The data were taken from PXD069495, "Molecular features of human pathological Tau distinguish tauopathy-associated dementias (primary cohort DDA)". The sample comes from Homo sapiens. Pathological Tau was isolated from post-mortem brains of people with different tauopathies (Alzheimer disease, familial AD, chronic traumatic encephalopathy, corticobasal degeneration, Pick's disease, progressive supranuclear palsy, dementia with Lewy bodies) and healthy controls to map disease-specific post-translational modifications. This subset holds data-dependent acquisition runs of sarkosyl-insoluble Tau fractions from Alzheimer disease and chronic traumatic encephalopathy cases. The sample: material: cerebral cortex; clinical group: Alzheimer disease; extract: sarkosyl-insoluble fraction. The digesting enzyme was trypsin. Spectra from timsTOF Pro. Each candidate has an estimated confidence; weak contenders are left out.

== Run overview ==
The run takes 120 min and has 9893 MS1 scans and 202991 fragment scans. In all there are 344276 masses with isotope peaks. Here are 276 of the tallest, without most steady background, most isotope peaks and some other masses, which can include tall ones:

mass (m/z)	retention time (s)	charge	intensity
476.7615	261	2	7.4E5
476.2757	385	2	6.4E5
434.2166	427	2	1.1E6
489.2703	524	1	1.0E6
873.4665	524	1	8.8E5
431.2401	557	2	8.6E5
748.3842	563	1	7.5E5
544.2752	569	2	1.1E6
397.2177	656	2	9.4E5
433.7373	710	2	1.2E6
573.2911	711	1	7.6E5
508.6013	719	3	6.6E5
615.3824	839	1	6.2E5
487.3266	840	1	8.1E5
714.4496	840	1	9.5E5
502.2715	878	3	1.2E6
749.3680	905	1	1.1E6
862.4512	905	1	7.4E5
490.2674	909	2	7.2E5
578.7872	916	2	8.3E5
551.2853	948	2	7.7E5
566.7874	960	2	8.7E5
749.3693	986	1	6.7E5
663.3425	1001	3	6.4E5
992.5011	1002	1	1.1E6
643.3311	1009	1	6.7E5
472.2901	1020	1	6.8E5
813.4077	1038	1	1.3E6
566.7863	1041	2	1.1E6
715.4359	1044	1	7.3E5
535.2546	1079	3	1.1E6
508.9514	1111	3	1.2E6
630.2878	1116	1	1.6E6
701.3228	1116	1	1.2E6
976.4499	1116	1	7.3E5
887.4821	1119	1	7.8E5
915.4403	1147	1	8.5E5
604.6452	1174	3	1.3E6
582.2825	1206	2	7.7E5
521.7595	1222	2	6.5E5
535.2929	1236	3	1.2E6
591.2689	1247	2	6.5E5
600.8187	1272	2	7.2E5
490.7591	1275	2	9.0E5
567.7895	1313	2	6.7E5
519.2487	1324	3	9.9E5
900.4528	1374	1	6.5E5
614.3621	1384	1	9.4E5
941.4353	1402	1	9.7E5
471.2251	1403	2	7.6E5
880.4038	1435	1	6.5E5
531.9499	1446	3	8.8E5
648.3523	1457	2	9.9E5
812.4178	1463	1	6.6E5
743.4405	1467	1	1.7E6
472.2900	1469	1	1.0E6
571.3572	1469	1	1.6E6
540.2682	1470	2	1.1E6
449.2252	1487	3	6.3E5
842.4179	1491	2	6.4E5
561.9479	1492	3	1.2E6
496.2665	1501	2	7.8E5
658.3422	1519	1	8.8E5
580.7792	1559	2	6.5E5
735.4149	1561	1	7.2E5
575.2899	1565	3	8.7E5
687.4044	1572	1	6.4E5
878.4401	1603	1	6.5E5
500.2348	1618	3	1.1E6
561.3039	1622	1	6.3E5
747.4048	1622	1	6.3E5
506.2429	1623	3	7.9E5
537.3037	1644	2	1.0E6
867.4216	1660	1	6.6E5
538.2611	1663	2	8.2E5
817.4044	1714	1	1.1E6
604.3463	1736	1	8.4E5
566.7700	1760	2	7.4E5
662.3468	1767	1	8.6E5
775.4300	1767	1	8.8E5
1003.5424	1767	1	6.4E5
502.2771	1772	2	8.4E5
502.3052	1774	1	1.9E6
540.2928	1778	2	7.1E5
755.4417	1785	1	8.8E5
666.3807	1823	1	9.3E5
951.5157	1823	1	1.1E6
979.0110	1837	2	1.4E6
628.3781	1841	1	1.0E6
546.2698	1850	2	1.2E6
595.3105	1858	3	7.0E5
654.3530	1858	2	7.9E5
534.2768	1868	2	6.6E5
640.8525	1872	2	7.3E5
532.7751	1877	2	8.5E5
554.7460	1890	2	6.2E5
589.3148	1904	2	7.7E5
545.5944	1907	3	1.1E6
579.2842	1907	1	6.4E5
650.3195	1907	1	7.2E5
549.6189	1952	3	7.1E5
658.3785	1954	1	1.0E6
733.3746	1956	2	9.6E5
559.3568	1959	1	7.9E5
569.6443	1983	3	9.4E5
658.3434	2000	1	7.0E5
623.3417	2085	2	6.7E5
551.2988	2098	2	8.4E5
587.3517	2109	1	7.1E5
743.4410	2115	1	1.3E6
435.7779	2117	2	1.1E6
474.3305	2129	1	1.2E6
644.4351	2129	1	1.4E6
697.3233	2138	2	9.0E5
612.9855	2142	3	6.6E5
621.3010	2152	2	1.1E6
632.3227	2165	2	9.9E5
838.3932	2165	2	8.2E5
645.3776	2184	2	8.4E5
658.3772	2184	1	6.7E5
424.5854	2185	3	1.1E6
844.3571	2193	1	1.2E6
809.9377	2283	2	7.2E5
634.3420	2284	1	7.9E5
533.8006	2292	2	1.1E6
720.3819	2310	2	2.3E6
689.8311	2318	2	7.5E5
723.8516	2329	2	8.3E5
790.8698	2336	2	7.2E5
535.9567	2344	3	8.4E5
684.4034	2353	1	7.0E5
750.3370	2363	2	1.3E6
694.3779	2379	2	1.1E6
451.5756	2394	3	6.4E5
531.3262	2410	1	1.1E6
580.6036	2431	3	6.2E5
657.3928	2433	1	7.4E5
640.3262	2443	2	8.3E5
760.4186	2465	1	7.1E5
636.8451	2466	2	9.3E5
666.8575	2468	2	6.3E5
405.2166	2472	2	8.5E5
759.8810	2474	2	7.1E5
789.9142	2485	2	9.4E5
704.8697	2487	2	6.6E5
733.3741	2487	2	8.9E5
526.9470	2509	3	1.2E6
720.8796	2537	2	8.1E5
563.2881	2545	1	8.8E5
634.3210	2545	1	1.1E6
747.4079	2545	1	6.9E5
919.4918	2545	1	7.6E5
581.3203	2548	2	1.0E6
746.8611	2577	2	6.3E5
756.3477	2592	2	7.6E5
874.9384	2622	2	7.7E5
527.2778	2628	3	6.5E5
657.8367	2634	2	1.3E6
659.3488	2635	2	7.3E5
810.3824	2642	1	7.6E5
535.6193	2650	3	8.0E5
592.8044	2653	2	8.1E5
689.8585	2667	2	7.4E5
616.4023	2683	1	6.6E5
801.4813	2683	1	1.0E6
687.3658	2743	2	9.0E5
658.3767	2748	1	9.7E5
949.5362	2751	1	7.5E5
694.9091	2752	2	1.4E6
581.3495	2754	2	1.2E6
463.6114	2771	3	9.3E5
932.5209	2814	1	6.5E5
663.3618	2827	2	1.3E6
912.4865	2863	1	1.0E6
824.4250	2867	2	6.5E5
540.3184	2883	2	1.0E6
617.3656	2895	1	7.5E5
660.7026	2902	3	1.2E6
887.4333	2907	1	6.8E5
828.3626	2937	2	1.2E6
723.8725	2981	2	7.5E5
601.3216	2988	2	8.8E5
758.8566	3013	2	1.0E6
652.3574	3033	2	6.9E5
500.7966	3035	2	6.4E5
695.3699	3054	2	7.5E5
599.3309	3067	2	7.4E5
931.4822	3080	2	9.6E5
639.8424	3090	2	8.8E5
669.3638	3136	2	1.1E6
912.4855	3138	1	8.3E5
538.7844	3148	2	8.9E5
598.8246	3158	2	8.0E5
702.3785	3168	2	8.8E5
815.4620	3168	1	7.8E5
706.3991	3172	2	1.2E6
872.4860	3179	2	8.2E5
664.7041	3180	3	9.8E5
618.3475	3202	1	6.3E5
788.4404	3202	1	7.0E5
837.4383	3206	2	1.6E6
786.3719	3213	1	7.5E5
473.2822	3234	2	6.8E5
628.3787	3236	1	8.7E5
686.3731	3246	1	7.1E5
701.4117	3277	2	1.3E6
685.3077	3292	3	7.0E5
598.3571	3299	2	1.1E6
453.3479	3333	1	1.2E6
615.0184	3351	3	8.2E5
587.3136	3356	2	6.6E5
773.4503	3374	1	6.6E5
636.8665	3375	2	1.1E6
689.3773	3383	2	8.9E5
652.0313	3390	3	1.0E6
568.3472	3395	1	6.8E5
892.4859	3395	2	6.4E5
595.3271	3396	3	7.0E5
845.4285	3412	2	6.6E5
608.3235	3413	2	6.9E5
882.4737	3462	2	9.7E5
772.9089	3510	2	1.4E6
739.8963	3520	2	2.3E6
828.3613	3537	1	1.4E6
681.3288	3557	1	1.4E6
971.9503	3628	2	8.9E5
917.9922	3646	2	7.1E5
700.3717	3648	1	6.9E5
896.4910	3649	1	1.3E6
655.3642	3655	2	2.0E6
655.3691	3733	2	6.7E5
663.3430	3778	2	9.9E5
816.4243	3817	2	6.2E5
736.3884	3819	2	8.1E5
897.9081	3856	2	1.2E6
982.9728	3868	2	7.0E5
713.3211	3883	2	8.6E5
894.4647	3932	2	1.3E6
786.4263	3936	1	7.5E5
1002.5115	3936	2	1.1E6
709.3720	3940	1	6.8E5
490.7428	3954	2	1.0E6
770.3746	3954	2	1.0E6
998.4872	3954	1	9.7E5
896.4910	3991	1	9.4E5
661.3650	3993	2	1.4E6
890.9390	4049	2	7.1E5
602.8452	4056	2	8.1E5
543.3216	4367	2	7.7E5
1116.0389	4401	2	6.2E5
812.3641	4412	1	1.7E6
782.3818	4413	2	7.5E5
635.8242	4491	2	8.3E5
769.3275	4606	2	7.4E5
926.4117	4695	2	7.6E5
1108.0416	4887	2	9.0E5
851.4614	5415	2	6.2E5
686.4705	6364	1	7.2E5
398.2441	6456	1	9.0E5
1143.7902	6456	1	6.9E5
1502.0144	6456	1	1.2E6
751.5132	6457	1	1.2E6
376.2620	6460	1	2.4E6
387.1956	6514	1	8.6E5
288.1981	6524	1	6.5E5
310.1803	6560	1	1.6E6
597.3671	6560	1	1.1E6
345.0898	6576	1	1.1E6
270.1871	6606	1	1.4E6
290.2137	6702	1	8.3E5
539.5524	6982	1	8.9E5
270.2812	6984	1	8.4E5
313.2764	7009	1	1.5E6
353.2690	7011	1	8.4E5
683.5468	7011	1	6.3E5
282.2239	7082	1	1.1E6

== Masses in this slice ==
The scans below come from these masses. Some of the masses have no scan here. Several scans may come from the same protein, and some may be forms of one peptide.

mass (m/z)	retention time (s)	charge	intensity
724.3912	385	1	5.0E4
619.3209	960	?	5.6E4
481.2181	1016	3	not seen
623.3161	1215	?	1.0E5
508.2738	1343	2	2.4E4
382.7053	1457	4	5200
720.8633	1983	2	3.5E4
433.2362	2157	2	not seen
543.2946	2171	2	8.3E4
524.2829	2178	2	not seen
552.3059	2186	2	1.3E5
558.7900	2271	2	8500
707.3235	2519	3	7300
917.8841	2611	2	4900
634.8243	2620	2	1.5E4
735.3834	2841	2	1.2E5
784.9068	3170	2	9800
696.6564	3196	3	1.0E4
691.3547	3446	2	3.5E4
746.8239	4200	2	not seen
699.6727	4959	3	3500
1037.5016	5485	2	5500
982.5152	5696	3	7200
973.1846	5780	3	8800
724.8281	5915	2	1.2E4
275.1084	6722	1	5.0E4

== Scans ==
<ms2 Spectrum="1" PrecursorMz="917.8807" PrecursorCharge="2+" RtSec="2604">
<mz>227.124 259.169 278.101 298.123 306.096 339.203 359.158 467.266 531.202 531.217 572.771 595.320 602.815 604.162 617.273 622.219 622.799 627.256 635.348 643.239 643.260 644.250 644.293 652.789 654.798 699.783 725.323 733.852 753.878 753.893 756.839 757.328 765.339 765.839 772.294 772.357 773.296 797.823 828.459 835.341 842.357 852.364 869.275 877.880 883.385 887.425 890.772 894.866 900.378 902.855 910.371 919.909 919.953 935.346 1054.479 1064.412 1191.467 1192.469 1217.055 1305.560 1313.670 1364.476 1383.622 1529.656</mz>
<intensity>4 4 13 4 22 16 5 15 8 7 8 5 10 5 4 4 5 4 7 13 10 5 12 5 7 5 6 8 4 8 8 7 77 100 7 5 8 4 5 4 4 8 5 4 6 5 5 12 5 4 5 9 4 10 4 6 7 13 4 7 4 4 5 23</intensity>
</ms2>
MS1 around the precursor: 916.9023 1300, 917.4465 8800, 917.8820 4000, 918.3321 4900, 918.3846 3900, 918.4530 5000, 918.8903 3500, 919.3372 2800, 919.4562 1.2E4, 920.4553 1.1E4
Best candidate: MC(pam)PQLQQYEM(ox)HGPEG (fairly confident)
Identified fragments: {"a2": 278.101, "b2": 306.096, "int PQL": 339.203, "y4": 359.158, "int PQLQ": 467.266, "b4": 531.202, "int PQLQQ": 595.320, "b5-NH3": 627.256, "y6": 643.260, "b5": 644.293, "y11 2+": 652.789, "y13-NH3 2+": 756.839, "y13 2+": 765.339, "y13 2+ 13C": 765.839, "y7": 772.294, "b6": 772.357, "y14 2+": 852.364, "b7-NH3": 883.385, "y8": 935.346, "y10": 1191.467, "y13": 1529.656}

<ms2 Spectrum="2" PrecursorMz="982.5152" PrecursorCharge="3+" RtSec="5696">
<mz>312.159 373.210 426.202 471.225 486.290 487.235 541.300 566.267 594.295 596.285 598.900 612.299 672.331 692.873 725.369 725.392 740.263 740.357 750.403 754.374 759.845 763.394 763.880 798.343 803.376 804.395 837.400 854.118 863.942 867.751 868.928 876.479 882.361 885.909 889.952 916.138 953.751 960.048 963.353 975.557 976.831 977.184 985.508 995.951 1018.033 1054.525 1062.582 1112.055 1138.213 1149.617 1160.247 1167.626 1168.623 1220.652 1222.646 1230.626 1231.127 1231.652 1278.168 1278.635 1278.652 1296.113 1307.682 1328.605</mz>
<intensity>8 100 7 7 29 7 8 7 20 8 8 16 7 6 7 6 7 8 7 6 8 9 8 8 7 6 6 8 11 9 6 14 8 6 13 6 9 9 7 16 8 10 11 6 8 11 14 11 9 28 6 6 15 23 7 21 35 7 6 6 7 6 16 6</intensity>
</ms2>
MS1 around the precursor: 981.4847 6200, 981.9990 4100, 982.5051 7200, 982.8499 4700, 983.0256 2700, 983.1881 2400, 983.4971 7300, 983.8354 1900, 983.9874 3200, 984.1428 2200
Best candidate: (fo)-AVDQSVLLMKPDAELSASSVYNLLPEK (doubtful) / AVDQS(fo)VLLMKPDAELSASSVYNLLPEK (doubtful)
The site of the modification is ambiguous.
Identified fragments for the leading candidate: {"y3": 373.210, "y4": 486.290, "b14-H2O 2+": 754.374, "b14 2+": 763.394, "y7": 876.479, "b17-H2O 2+": 889.952, "y8": 975.557, "precursor-NH3 3+": 976.831, "b9": 985.508, "y9": 1062.582, "y10": 1149.617, "y11": 1220.652, "b23 2+": 1230.626, "b23 2+ 13C": 1231.127, "b24-H2O 2+": 1278.168, "b24-NH3 2+": 1278.652, "y12": 1307.682}

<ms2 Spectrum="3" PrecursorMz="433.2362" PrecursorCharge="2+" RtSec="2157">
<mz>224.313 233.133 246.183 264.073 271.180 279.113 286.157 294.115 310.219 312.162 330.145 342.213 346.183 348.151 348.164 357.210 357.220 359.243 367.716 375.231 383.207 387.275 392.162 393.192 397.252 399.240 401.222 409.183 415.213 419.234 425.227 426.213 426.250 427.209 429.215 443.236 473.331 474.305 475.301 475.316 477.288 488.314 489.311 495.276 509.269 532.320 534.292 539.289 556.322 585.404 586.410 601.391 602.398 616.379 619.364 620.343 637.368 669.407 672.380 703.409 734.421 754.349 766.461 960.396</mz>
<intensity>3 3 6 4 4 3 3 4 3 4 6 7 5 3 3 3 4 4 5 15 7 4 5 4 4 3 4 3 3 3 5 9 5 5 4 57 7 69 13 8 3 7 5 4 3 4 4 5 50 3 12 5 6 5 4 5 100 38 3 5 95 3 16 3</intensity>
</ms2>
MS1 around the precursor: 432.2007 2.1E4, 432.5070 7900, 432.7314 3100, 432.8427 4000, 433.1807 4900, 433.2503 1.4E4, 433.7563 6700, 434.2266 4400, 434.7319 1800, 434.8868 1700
Best candidate: MPYSVIR (fairly confident)
Identified fragments: {"y2-NH3": 271.180, "y6 2+": 367.716, "y3": 387.275, "b3": 392.162, "y4": 474.305, "y5-H2O": 619.364, "y5-NH3": 620.343, "y5": 637.368, "y6": 734.421}

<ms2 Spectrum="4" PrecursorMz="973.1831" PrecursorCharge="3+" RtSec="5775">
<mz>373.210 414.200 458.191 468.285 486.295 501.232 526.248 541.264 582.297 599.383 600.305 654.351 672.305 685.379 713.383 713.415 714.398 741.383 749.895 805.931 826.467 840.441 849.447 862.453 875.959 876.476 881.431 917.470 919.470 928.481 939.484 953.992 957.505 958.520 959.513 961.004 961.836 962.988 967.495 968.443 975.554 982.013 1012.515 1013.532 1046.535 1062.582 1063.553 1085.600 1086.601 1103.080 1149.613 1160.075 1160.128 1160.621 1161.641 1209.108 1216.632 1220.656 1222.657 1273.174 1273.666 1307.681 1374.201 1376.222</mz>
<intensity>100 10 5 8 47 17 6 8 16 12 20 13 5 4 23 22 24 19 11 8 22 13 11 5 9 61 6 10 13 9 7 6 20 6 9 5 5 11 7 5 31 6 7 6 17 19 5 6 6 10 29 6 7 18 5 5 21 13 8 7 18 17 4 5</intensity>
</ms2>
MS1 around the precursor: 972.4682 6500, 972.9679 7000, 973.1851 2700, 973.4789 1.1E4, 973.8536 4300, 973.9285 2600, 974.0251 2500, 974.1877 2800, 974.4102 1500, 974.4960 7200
Best candidate: AVDQSVLLMKPDAELSASSVYNLLPEK (confident)
Identified fragments: {"y3": 373.210, "b4": 414.200, "y4-H2O": 468.285, "y4": 486.295, "b5": 501.232, "b6-H2O": 582.297, "y5": 599.383, "b6": 600.305, "y12 2+": 654.351, "b7": 713.383, "y6": 713.415, "b15 2+": 805.931, "b8": 826.467, "b16-H2O 2+": 840.441, "b16 2+": 849.447, "b17-H2O 2+": 875.959, "y7": 876.476, "b18-H2O 2+": 919.470, "b18 2+": 928.481, "b9-H2O": 939.484, "b9": 957.505, "y8-NH3": 958.520, "b19-H2O 2+": 962.988, "precursor-NH3 3+": 967.495, "y8": 975.554, "b20-H2O 2+": 1012.515, "y19 2+": 1046.535, "y9": 1062.582, "b10": 1085.600, "b10 13C": 1086.601, "b21 2+": 1103.080, "y10": 1149.613, "b22 2+": 1160.075, "b23 2+": 1216.632, "y11": 1220.656, "b24 2+": 1273.174, "b24 2+ 13C": 1273.666, "y12": 1307.681, "y25 2+": 1374.201}

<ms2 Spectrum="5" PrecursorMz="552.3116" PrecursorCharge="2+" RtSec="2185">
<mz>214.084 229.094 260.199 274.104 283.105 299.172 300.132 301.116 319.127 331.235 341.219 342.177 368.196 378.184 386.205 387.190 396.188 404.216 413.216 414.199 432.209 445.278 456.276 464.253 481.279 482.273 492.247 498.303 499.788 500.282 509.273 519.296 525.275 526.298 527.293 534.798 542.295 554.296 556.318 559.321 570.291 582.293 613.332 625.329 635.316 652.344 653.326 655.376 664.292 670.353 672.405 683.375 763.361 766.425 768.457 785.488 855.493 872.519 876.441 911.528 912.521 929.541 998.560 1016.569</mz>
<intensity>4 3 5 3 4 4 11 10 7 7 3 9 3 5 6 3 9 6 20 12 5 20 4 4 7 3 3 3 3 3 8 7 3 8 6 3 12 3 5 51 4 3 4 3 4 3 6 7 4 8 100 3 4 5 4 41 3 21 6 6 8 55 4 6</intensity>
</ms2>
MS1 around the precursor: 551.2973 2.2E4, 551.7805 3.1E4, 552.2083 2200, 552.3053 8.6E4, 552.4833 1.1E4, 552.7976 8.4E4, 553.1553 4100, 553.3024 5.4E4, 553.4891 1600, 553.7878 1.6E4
Best candidate: SSGSLLNNAIK (confident)
Identified fragments: {"b3-H2O": 214.084, "int NN": 229.094, "y2": 260.199, "int NAI": 299.172, "int NNA": 300.132, "b4-H2O": 301.116, "b4": 319.127, "y3": 331.235, "int LLN": 341.219, "int LNN": 342.177, "a5": 404.216, "int LNNA": 413.216, "b5-H2O": 414.199, "b5": 432.209, "y4": 445.278, "y9-H2O 2+": 456.276, "y10-H2O 2+": 499.788, "y10-NH3 2+": 500.282, "y5-NH3": 542.295, "y5": 559.321, "y6-NH3": 655.376, "y6": 672.405, "y7-NH3": 768.457, "y7": 785.488, "y8-NH3": 855.493, "y8": 872.519, "y9-H2O": 911.528, "y9-NH3": 912.521, "y9": 929.541, "y10-H2O": 998.560, "y10": 1016.569}

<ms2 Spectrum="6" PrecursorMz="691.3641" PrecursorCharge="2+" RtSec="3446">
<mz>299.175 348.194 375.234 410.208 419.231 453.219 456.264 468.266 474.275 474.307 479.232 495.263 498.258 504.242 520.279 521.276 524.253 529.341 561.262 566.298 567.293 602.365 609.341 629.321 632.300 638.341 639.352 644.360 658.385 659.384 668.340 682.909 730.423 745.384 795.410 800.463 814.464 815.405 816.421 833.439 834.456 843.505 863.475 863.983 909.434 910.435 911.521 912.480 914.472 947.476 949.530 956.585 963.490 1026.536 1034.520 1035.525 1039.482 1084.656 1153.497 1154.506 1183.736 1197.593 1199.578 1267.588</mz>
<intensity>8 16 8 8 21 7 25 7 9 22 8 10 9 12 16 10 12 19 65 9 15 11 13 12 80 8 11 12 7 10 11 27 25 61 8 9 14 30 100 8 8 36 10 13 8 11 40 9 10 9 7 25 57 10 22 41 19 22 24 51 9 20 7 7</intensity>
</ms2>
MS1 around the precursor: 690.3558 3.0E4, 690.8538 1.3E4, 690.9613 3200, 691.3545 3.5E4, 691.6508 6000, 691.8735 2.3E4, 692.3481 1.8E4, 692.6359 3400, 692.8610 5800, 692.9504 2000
Best candidate: LAYAFALAGNQDK (confident)
Identified fragments: {"b3": 348.194, "b4": 419.231, "y4": 504.242, "y5": 561.262, "b5": 566.298, "y6": 632.300, "y7": 745.384, "y8": 816.421, "y9": 963.490, "y10": 1034.520, "y11": 1197.593}

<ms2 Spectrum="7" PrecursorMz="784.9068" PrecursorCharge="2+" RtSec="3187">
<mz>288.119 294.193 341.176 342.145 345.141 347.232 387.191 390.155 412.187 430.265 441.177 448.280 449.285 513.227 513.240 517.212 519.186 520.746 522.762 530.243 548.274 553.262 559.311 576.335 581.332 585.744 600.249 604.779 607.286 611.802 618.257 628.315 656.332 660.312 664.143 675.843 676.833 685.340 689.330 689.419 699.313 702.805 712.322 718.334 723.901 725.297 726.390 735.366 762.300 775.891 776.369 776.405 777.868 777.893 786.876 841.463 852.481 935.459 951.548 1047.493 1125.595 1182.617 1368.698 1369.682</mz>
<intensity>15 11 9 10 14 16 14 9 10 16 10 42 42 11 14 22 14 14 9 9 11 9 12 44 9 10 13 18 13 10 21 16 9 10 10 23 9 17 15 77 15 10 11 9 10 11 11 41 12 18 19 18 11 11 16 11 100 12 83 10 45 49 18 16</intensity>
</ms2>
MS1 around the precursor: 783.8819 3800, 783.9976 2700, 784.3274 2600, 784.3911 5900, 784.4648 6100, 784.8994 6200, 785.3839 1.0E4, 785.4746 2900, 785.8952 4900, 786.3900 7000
Best candidate: VTGEGC(pam)VYLQTSLK (confident)
Identified fragments: {"int TGE": 288.119, "int TGEG": 345.141, "y3": 347.232, "b4": 387.191, "y4-H2O": 430.265, "y4": 448.280, "y5-NH3": 559.311, "y5": 576.335, "b6-H2O": 600.249, "b6": 618.257, "y11 2+": 656.332, "y12-H2O 2+": 675.843, "y6": 689.419, "b7-H2O": 699.313, "y13 2+": 735.366, "precursor-H2O 2+": 775.891, "precursor-NH3 2+": 776.405, "y7": 852.481, "y8": 951.548, "y9": 1125.595, "y10": 1182.617, "y12": 1368.698}

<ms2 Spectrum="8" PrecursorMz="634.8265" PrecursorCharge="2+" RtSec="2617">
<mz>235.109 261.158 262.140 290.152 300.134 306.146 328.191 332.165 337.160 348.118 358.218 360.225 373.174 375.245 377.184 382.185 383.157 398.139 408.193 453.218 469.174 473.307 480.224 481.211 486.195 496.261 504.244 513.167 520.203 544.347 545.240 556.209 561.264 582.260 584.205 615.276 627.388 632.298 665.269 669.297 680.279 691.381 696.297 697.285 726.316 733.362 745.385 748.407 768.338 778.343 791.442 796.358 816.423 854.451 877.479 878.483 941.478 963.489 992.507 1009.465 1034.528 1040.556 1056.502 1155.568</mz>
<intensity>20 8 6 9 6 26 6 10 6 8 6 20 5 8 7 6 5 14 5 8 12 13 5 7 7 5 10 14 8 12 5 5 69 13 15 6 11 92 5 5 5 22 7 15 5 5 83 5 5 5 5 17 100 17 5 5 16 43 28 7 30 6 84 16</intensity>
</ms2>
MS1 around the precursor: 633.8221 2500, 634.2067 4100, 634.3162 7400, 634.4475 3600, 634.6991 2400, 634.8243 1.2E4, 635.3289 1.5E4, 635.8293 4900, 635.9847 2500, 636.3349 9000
Compared with scan 6, the neutral mass is about 113.08 Da lighter. Shared peaks include that scan's y4, y5, y6, y7, y8, y9 and y10. Shifted by that mass: that scan's b5 to 453.218 (b4 here).
Best candidate: AYAFALAGNQDK (confident)
Identified fragments: {"b2": 235.109, "y2": 262.140, "int AFA": 290.152, "b3": 306.146, "y3-NH3": 373.174, "b4": 453.218, "y4": 504.244, "y5": 561.264, "y6-NH3": 615.276, "y6": 632.298, "y7": 745.385, "y8": 816.423, "y9": 963.489, "y10": 1034.528}

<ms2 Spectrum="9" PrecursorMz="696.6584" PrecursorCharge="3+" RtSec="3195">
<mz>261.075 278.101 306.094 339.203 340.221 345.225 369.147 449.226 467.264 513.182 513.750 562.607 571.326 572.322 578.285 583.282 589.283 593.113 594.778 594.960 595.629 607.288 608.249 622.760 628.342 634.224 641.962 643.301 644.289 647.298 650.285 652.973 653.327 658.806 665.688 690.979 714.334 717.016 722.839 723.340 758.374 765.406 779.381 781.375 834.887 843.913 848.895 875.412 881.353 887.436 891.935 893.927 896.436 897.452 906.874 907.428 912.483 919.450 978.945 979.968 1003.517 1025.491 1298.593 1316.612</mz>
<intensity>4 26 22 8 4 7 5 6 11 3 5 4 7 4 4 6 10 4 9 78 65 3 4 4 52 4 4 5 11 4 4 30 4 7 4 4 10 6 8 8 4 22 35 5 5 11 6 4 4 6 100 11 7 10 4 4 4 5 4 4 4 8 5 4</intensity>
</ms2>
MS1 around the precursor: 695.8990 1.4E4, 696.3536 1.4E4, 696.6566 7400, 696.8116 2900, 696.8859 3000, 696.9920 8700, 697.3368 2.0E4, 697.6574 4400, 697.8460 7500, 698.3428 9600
Against scan 1, the neutral mass is about 253.21 Da heavier. Recurring here: that scan's b2 and b5. Shifted by that mass, divided by the ion's charge: scan 1's y7 to 1025.491 (y9 here), y11 2+ to 779.381 (y13 2+ here), y13 2+ to 891.935 (y15 2+ here).
Best candidate: MC(pam)PQLQQYEMHGPEGLR (confident)
Identified fragments: {"a2": 278.101, "b2": 306.094, "int PQL": 339.203, "y3": 345.225, "int PQLQ": 467.264, "y14 3+": 562.607, "y5": 571.326, "y10 2+": 594.778, "y15 3+": 594.960, "y6": 628.342, "b5": 644.289, "y11-NH3 2+": 650.285, "y16 3+": 652.973, "y11 2+": 658.806, "precursor-NH3 3+": 690.979, "y12-NH3 2+": 714.334, "y12 2+": 722.839, "y12 2+ 13C": 723.340, "y7": 765.406, "y13 2+": 779.381, "y14-NH3 2+": 834.887, "y15 2+": 891.935, "y8": 896.436, "y16 2+": 978.945, "y9": 1025.491, "y11-H2O": 1298.593, "y11": 1316.612}

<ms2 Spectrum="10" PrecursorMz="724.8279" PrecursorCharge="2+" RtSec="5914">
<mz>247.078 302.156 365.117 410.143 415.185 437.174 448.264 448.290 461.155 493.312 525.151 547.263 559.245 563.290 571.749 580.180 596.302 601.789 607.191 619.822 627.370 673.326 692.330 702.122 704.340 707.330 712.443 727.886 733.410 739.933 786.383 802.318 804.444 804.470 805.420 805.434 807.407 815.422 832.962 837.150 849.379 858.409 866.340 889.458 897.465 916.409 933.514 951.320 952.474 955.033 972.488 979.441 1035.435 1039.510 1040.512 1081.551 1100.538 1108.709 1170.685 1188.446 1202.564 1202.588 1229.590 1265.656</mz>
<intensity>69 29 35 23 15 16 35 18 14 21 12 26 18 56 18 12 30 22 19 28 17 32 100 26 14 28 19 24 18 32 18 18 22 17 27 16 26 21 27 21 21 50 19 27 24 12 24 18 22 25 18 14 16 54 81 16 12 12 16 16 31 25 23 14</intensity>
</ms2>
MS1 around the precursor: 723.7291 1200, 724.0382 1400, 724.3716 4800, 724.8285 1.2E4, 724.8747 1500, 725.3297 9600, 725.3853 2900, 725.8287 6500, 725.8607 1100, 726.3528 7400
Best candidate: DMYSFLEDMGLK (confident)
Identified fragments: {"b2": 247.078, "int MGL": 302.156, "b3": 410.143, "y4": 448.264, "y5": 563.290, "y10 2+": 601.789, "y6": 692.330, "y7": 805.420, "y8": 952.474, "y9": 1039.510, "y10": 1202.588}

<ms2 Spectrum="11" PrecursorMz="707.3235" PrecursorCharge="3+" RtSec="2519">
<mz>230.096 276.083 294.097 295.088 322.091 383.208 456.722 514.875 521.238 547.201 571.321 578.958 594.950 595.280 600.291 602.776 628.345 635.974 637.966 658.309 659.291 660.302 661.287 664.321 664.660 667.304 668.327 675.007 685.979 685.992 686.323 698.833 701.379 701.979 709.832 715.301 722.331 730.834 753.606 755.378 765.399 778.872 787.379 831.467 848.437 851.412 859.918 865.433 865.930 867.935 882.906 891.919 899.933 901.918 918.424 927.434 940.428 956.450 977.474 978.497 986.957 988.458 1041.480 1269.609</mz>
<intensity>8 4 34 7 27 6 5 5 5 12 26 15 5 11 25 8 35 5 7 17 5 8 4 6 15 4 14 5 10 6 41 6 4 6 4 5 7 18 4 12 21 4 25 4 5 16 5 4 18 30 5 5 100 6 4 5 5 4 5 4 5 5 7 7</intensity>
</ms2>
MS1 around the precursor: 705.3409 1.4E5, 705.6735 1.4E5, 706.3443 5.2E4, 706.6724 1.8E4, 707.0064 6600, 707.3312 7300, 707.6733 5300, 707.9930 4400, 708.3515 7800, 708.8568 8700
Relative to scan 9, this peptide measures about 32.00 Da heavier. Shared peaks include scan 9's y5, y6 and y7.
Best candidate: M(ox)C(pam)PQLQQYEM(ox)HGPEGLR (confident)
Identified fragments: {"a2": 294.097, "b2": 322.091, "y7 2+": 383.208, "y8 2+": 456.722, "y9 2+": 521.238, "b4": 547.201, "y5": 571.321, "y15 3+": 600.291, "y10 2+": 602.776, "y6": 628.345, "y16 3+": 658.309, "y12-CH4SO 2+": 698.833, "y12-NH3 2+": 722.331, "y12 2+": 730.834, "y13-CH4SO 2+": 755.378, "y7": 765.399, "y13-NH3 2+": 778.872, "y13 2+": 787.379, "y8-CH4SO": 848.437, "y14 2+": 851.412, "y15-CH4SO 2+": 867.935, "y15 2+": 899.933, "y16 2+": 986.957, "y9": 1041.480}

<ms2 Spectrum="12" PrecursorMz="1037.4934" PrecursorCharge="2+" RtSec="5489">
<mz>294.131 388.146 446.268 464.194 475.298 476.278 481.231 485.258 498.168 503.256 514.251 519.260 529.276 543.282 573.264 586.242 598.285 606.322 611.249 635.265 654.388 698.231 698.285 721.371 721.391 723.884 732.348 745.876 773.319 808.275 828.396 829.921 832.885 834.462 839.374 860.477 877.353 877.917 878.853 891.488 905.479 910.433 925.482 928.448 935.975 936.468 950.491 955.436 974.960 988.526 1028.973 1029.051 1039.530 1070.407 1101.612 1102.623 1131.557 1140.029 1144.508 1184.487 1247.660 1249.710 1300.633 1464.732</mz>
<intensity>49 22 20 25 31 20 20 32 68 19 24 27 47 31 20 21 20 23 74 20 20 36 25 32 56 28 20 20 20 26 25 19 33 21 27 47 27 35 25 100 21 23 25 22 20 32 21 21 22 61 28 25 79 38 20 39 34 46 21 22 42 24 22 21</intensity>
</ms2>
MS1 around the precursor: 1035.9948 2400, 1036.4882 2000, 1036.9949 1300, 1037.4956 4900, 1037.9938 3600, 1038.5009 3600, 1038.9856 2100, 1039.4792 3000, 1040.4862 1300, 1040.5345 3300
Best candidate: AGAFC(triox)LSEDAGLGISSTASLR (doubtful)
Identified fragments: {"y4": 446.268, "b5": 498.168, "b6": 611.249, "b7": 698.285, "y7": 721.391, "y8": 834.462, "y9": 891.488, "precursor-NH3 2+": 1028.973, "b11": 1070.407, "y13": 1247.660}

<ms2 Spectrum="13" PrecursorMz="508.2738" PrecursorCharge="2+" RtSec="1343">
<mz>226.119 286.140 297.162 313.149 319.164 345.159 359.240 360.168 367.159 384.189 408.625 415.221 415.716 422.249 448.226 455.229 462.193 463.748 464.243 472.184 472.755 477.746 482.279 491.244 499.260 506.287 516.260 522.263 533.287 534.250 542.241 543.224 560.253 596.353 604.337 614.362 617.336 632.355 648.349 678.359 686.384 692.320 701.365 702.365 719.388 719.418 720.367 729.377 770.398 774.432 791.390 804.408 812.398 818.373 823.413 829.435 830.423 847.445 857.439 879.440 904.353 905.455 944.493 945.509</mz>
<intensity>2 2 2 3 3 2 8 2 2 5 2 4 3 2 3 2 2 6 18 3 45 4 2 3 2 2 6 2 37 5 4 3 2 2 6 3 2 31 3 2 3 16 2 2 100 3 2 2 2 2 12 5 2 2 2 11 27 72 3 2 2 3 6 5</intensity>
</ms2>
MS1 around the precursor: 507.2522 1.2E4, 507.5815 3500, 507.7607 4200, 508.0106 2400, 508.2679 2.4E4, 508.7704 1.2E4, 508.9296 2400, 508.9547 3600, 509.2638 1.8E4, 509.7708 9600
Best candidate: APQSVC(pam)ALR (confident)
Identified fragments: {"int PQ": 226.119, "int PQS": 313.149, "int VC(pam)A": 345.159, "y3": 359.240, "b4-NH3": 367.159, "b4": 384.189, "y7-H2O 2+": 415.221, "y7-NH3 2+": 415.716, "y8-H2O 2+": 463.748, "y8-NH3 2+": 464.243, "y8 2+": 472.755, "y4-NH3": 516.260, "y4": 533.287, "y5": 632.355, "y6-NH3": 702.365, "y6": 719.388, "b8-H2O": 823.413, "y7-H2O": 829.435, "y7-NH3": 830.423, "y7": 847.445, "y8": 944.493}

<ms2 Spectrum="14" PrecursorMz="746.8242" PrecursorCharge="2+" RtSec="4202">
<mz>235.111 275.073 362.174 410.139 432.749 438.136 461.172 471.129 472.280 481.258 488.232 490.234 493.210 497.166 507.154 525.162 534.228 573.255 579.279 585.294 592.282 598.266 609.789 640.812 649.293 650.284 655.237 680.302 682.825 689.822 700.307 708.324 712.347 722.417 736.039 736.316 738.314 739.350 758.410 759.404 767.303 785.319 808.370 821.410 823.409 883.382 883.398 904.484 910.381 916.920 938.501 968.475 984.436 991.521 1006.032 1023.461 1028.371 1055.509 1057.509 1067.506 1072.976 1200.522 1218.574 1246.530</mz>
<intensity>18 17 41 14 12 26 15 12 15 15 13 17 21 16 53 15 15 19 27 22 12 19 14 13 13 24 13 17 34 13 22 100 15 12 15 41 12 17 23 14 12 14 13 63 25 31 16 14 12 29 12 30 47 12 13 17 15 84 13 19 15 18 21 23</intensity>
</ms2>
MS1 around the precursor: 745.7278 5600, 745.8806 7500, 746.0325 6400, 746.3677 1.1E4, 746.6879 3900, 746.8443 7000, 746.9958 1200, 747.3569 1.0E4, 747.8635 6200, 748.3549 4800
Best candidate: (fo)-DMYSFLEDM(ox)GLK (fairly confident)
Identified fragments: {"b2": 275.073, "a3": 410.139, "b3": 438.136, "b4-H2O": 507.154, "b4": 525.162, "y5": 579.279, "y10 2+": 609.789, "y6": 708.324, "precursor-NH3 2+": 738.314, "b6-H2O": 767.303, "b6": 785.319, "y7": 821.410, "y8-CH4SO": 904.484, "y8": 968.475, "y9": 1055.509, "y10": 1218.574}

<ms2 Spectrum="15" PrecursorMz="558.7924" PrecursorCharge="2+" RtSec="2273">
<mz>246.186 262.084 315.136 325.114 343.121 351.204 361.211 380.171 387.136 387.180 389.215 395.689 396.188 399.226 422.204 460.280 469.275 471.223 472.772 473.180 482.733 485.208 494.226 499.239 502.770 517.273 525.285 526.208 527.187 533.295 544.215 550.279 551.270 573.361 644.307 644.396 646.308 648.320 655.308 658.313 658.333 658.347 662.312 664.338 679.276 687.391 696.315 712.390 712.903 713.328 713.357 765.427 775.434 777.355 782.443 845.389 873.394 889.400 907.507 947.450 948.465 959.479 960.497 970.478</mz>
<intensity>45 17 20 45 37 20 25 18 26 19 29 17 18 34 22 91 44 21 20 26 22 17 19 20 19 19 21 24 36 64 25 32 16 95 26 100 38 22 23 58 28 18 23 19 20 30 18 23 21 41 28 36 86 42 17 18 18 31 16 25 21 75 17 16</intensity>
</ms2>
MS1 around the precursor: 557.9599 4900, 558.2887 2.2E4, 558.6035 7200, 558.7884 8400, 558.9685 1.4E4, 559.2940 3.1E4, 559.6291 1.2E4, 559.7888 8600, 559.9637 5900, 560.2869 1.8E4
Best candidate: S(-h2o)ASNMAIVDVK (leaning) / SAS(-h2o)NMAIVDVK (doubtful)
The site of the modification is ambiguous.
Identified fragments for the leading candidate: {"b4-NH3": 325.114, "y3": 361.211, "int AIVD": 399.226, "y4": 460.280, "b5": 473.180, "b6-H2O": 526.208, "b6-NH3": 527.187, "b6": 544.215, "precursor-NH3 2+": 550.279, "y5": 573.361, "y6": 644.396, "y7": 775.434, "y9-NH3": 959.479, "b10": 970.478}

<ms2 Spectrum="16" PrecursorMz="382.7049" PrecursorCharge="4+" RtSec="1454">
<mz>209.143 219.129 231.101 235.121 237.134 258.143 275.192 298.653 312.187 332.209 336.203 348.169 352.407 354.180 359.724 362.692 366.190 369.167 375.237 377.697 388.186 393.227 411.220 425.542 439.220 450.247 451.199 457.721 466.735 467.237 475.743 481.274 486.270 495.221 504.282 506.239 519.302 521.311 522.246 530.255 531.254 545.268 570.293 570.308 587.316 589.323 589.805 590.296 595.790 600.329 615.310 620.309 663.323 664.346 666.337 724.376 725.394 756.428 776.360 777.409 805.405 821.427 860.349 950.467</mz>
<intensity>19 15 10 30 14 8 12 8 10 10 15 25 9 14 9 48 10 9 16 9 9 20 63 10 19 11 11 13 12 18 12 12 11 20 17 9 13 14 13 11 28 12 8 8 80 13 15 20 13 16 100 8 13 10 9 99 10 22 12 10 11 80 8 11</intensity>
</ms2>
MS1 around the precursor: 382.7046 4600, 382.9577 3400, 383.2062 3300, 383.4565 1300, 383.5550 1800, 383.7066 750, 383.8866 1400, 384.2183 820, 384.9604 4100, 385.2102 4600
Best candidate: LVHVEEPHT(-h2o)ETVR (fairly confident)
Identified fragments: {"int ET": 231.101, "int PH": 235.121, "int VH": 237.134, "b3-H2O": 332.209, "int VHV": 336.203, "y6-NH3 2+": 354.180, "y6 2+": 362.692, "y3": 375.237, "y7 2+": 411.220, "y11 3+": 439.220, "int HT(-h2o)ET": 451.199, "y8-H2O 2+": 466.735, "y8 2+": 475.743, "y4-H2O": 486.270, "int HVEE": 495.221, "y4": 504.282, "y9-H2O 2+": 531.254, "y5-NH3": 570.293, "y5": 587.316, "y10 2+": 589.805, "y6": 724.376, "y7": 821.427, "y8": 950.467}

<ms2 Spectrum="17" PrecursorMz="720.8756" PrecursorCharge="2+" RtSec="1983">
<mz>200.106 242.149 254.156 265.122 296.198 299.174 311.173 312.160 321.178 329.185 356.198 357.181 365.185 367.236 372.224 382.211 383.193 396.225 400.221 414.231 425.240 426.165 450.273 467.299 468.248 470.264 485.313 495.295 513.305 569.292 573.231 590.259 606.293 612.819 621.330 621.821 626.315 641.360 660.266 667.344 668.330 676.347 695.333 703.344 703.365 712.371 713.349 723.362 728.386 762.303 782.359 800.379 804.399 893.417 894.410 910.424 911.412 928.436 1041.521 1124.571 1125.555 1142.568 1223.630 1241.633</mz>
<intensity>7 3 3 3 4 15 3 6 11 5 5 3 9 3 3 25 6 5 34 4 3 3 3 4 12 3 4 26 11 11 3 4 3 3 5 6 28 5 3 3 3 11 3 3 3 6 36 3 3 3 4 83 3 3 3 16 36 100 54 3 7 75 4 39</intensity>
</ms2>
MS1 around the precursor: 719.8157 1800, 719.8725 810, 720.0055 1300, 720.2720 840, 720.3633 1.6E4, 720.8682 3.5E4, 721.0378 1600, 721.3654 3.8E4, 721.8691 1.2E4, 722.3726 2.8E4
Best candidate: AQVTIQSSGTFSSK (confident)
Identified fragments: {"b2": 200.106, "int IQ": 242.149, "b3": 299.174, "int QVT-H2O": 311.173, "y3": 321.178, "int QVT": 329.185, "y7 2+": 357.181, "a4": 372.224, "b4-H2O": 382.211, "b4-NH3": 383.193, "b4": 400.221, "y4": 468.248, "a5": 485.313, "b5-H2O": 495.295, "b5": 513.305, "y5": 569.292, "y12-NH3 2+": 612.819, "y12 2+": 621.330, "y6": 626.315, "b6": 641.360, "y13-H2O 2+": 676.347, "y7-H2O": 695.333, "y7": 713.349, "b7": 728.386, "y8-H2O": 782.359, "y8": 800.379, "y9-H2O": 910.424, "y9-NH3": 911.412, "y9": 928.436, "y10": 1041.521, "y11-H2O": 1124.571, "y11-NH3": 1125.555, "y11": 1142.568, "y12-H2O": 1223.630, "y12": 1241.633}

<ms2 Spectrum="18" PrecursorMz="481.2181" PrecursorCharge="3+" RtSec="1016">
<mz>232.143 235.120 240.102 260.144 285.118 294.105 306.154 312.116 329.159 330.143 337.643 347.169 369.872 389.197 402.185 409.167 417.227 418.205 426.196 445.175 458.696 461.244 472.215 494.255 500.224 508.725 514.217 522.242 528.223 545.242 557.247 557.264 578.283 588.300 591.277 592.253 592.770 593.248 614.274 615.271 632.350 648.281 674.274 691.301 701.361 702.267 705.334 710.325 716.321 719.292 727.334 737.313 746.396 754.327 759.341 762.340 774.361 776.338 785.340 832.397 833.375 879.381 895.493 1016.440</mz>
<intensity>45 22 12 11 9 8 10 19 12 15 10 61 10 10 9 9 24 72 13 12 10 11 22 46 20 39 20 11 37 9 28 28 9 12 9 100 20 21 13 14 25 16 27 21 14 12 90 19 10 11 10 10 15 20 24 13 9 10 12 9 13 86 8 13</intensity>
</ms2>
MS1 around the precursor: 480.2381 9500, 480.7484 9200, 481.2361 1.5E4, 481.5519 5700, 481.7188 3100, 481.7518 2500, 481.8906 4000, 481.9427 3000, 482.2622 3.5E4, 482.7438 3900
Best candidate: EQAPHC(pam)IC(pam)AN(deam)GR (confident)
Identified fragments: {"y2": 232.143, "int PH": 235.120, "b2-H2O": 240.102, "b3-NH3": 312.116, "y3-H2O": 329.159, "y3-NH3": 330.143, "y3": 347.169, "b4-NH3": 409.167, "y4": 418.205, "b4": 426.196, "y8 2+": 508.725, "b5-H2O": 545.242, "y9 2+": 557.247, "y5": 592.253, "y10 2+": 592.770, "y11-NH3 2+": 648.281, "y6": 705.334, "b6-H2O": 719.292, "b6": 737.313, "b7-NH3": 833.375, "y7": 879.381, "y8": 1016.440}

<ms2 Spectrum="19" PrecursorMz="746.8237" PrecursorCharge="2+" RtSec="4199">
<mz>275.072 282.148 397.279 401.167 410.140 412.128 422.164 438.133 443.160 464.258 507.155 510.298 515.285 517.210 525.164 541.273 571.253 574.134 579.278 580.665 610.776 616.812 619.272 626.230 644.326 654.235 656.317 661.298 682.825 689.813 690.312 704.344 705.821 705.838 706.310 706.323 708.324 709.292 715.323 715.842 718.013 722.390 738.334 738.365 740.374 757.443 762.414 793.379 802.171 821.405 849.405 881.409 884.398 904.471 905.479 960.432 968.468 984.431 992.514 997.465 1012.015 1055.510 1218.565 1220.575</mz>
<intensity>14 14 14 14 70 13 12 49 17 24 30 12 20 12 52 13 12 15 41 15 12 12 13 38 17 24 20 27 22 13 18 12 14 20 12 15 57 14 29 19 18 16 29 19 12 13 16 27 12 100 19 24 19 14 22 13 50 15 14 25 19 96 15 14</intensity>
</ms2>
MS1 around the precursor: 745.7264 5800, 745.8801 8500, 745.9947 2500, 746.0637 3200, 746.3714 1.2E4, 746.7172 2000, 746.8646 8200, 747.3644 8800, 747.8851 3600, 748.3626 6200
Same precursor as scan 14 and at about the same time. Shared peaks include that scan's b3, b4, y5, y6, y7, y8, y9 and y10.
Best candidate: (fo)-DMYSFLEDM(ox)GLK (fairly confident)
Identified fragments: {"b2": 275.072, "a3": 410.140, "b3": 438.133, "y4": 464.258, "b4-H2O": 507.155, "y5-CH4SO": 515.285, "b4": 525.164, "y5": 579.278, "y6-CH4SO": 644.326, "b5-H2O": 654.235, "y6-H2O": 690.312, "y6": 708.324, "y7": 821.405, "y8-CH4SO": 904.471, "y8": 968.468, "y9": 1055.510, "y10": 1218.565}

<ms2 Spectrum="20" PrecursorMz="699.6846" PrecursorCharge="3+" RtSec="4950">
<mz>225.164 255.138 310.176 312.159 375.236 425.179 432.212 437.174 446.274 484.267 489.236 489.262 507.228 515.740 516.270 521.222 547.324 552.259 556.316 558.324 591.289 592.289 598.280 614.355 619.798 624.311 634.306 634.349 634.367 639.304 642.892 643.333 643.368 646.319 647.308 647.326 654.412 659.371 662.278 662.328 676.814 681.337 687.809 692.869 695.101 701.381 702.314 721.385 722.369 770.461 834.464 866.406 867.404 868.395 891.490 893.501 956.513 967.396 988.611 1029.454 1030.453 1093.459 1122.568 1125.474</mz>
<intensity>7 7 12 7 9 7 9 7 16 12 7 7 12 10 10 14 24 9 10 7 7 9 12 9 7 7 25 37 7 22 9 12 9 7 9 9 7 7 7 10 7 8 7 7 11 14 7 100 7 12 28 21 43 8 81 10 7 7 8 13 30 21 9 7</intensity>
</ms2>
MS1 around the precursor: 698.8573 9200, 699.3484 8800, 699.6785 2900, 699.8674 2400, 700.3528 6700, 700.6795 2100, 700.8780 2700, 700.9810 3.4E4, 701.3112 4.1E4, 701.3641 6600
Best candidate: AGAFC(pam)LSEDAGLGISSTASLR (confident)
Identified fragments: {"y3": 375.236, "y4": 446.274, "b5": 521.222, "y5": 547.324, "b6": 634.306, "y6": 634.349, "y7": 721.385, "y8": 834.464, "y9": 891.490, "b11": 1093.459}

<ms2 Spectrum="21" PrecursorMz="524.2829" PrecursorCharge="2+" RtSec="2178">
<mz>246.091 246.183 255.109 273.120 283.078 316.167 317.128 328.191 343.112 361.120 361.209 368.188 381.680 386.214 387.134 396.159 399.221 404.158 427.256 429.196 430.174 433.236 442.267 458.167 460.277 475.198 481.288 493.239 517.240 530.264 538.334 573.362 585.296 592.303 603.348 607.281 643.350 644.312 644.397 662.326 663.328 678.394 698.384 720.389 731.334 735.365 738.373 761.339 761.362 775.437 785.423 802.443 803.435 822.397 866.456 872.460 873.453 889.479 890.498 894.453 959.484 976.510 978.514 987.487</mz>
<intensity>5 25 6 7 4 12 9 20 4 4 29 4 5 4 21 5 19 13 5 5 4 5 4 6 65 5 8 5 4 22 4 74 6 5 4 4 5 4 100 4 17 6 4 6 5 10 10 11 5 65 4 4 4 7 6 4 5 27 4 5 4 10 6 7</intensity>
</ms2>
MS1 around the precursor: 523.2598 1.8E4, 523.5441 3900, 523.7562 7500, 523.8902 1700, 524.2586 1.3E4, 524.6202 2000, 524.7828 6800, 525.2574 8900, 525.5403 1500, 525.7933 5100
Best candidate: ASNMAIVDVK (confident)
Identified fragments: {"int NM": 246.091, "y2": 246.183, "b3-H2O": 255.109, "b3": 273.120, "int MAI": 316.167, "int NMA": 317.128, "y3": 361.209, "b4-NH3": 387.134, "int AIVD": 399.221, "b4": 404.158, "int IVDV": 427.256, "y4-H2O": 442.267, "b5-NH3": 458.167, "y4": 460.277, "b5": 475.198, "y5": 573.362, "y6": 644.397, "y7": 775.437, "y8-NH3": 872.460, "y8": 889.479, "y9-NH3": 959.484, "y9": 976.510}

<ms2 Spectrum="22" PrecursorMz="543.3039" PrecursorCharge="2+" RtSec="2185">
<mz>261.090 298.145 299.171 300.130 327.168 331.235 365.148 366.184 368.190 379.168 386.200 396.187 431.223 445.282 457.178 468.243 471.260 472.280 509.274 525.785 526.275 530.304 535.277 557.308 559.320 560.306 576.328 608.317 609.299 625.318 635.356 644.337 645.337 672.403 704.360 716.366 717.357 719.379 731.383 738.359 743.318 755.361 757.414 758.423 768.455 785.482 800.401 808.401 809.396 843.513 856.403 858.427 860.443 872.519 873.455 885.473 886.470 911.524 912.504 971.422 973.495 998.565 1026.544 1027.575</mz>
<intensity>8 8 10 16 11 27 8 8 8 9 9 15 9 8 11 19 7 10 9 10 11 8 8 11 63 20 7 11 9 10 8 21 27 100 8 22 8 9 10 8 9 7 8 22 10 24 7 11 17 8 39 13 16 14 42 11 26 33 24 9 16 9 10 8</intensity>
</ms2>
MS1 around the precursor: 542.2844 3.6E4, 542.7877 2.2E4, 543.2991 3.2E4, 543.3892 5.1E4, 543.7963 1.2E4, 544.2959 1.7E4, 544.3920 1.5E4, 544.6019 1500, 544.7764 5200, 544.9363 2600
Best candidate: SS(-h2o)GSLLNNAIK (tentative) / SSGS(-h2o)LLNNAIK (doubtful) / S(-h2o)SGSLLNNAIK (doubtful)
The site of the modification is ambiguous.
Identified fragments for the leading candidate: {"int NAI": 299.171, "int NNA": 300.130, "int S(-h2o)GSL": 327.168, "y3": 331.235, "b5-H2O": 396.187, "y4": 445.282, "b6-H2O": 509.274, "y5": 559.320, "y6": 672.403, "b8": 755.361, "y7-NH3": 768.455, "y7": 785.482, "b9-H2O": 808.401, "y8": 872.519, "y9-H2O": 911.524, "y9-NH3": 912.504, "y10": 998.565}

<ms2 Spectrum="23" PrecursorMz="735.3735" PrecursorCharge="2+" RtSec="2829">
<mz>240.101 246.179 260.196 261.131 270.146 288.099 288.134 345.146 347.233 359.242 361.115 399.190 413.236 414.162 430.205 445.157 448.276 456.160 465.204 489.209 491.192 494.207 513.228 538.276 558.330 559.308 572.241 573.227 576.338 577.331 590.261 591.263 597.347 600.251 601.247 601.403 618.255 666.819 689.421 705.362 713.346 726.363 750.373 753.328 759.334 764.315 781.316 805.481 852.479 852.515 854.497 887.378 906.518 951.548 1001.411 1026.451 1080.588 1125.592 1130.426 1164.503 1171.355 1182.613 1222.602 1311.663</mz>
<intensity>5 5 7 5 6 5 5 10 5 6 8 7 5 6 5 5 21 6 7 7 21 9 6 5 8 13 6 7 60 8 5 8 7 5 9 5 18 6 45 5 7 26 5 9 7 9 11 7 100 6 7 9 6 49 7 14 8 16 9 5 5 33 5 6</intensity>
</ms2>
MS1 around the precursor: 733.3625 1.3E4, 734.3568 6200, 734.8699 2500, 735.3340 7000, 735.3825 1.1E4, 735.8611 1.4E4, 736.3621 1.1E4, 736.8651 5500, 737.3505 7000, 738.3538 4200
Compared with scan 7, the neutral mass is about 99.07 Da lighter. Recurring here: that scan's y3, y4, y5, y6, y7, y8, y9 and y10.
Best candidate: TGEGC(pam)VYLQTSLK (confident)
Identified fragments: {"y2": 260.196, "b4": 345.146, "y3": 347.233, "int EGC(pam)": 361.115, "y4": 448.276, "int GC(pam)VY": 494.207, "y5-H2O": 558.330, "y5-NH3": 559.308, "y5": 576.338, "a6": 590.261, "b6-H2O": 600.251, "b6": 618.255, "y6": 689.421, "precursor-H2O 2+": 726.363, "b7": 781.316, "y7": 852.479, "y8": 951.548, "y9": 1125.592, "y10": 1182.613, "y11": 1311.663}

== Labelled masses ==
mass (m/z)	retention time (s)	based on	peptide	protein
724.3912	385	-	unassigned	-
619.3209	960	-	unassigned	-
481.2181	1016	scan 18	EQAPHC(pam)IC(pam)AN(deam)GR	A2M
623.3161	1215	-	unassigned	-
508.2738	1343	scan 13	APQSVC(pam)ALR	A2M
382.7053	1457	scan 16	LVHVEEPHT(-h2o)ETVR	A2M
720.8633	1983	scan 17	AQVTIQSSGTFSSK	A2M
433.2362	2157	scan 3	MPYSVIR	A2M (or a close relative)
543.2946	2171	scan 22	SS(-h2o)GSLLNNAIK (site uncertain)	A2M (or a close relative)
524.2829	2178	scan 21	ASNMAIVDVK	A2M
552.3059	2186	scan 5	SSGSLLNNAIK	A2M (or a close relative)
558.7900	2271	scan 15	S(-h2o)ASNMAIVDVK (site uncertain)	A2M
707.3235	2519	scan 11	M(ox)C(pam)PQLQQYEM(ox)HGPEGLR	A2M
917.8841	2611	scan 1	MC(pam)PQLQQYEM(ox)HGPEG	A2M
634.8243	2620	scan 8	AYAFALAGNQDK	A2M
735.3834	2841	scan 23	TGEGC(pam)VYLQTSLK	A2M
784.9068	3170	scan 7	VTGEGC(pam)VYLQTSLK	A2M
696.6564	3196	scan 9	MC(pam)PQLQQYEMHGPEGLR	A2M
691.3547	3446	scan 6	LAYAFALAGNQDK	A2M
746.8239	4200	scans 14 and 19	(fo)-DMYSFLEDM(ox)GLK	A2M
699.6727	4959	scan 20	AGAFC(pam)LSEDAGLGISSTASLR	A2M (or a close relative)
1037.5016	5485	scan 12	AGAFC(triox)LSEDAGLGISSTASLR (only a guess)	A2M (or a close relative), if the peptide is right
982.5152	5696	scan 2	(fo)-AVDQSVLLMKPDAELSASSVYNLLPEK (only a guess)	A2M, if the peptide is right
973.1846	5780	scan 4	AVDQSVLLMKPDAELSASSVYNLLPEK	A2M
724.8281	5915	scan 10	DMYSFLEDMGLK	A2M
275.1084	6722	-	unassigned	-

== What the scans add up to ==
- Scans 1, 3, 4, 5, 6, 7, 8, 9, 10, 11, 13, 14, 15, 16, 17, 18, 19, 20, 21, 22 and 23: 17 peptides of Alpha-2-macroglobulin (A2M, P01023). These scans cover residues 590-625, 665-676, 688-704, 720-732, 767-787, 798-804, 842-853, 1082-1092, 1150-1162, 1276-1289, 1316-1329 and 1374-1384 of its 1474 residues. 3 of the peptides could also come from a close relative. Scans 2 and 12 may belong here too.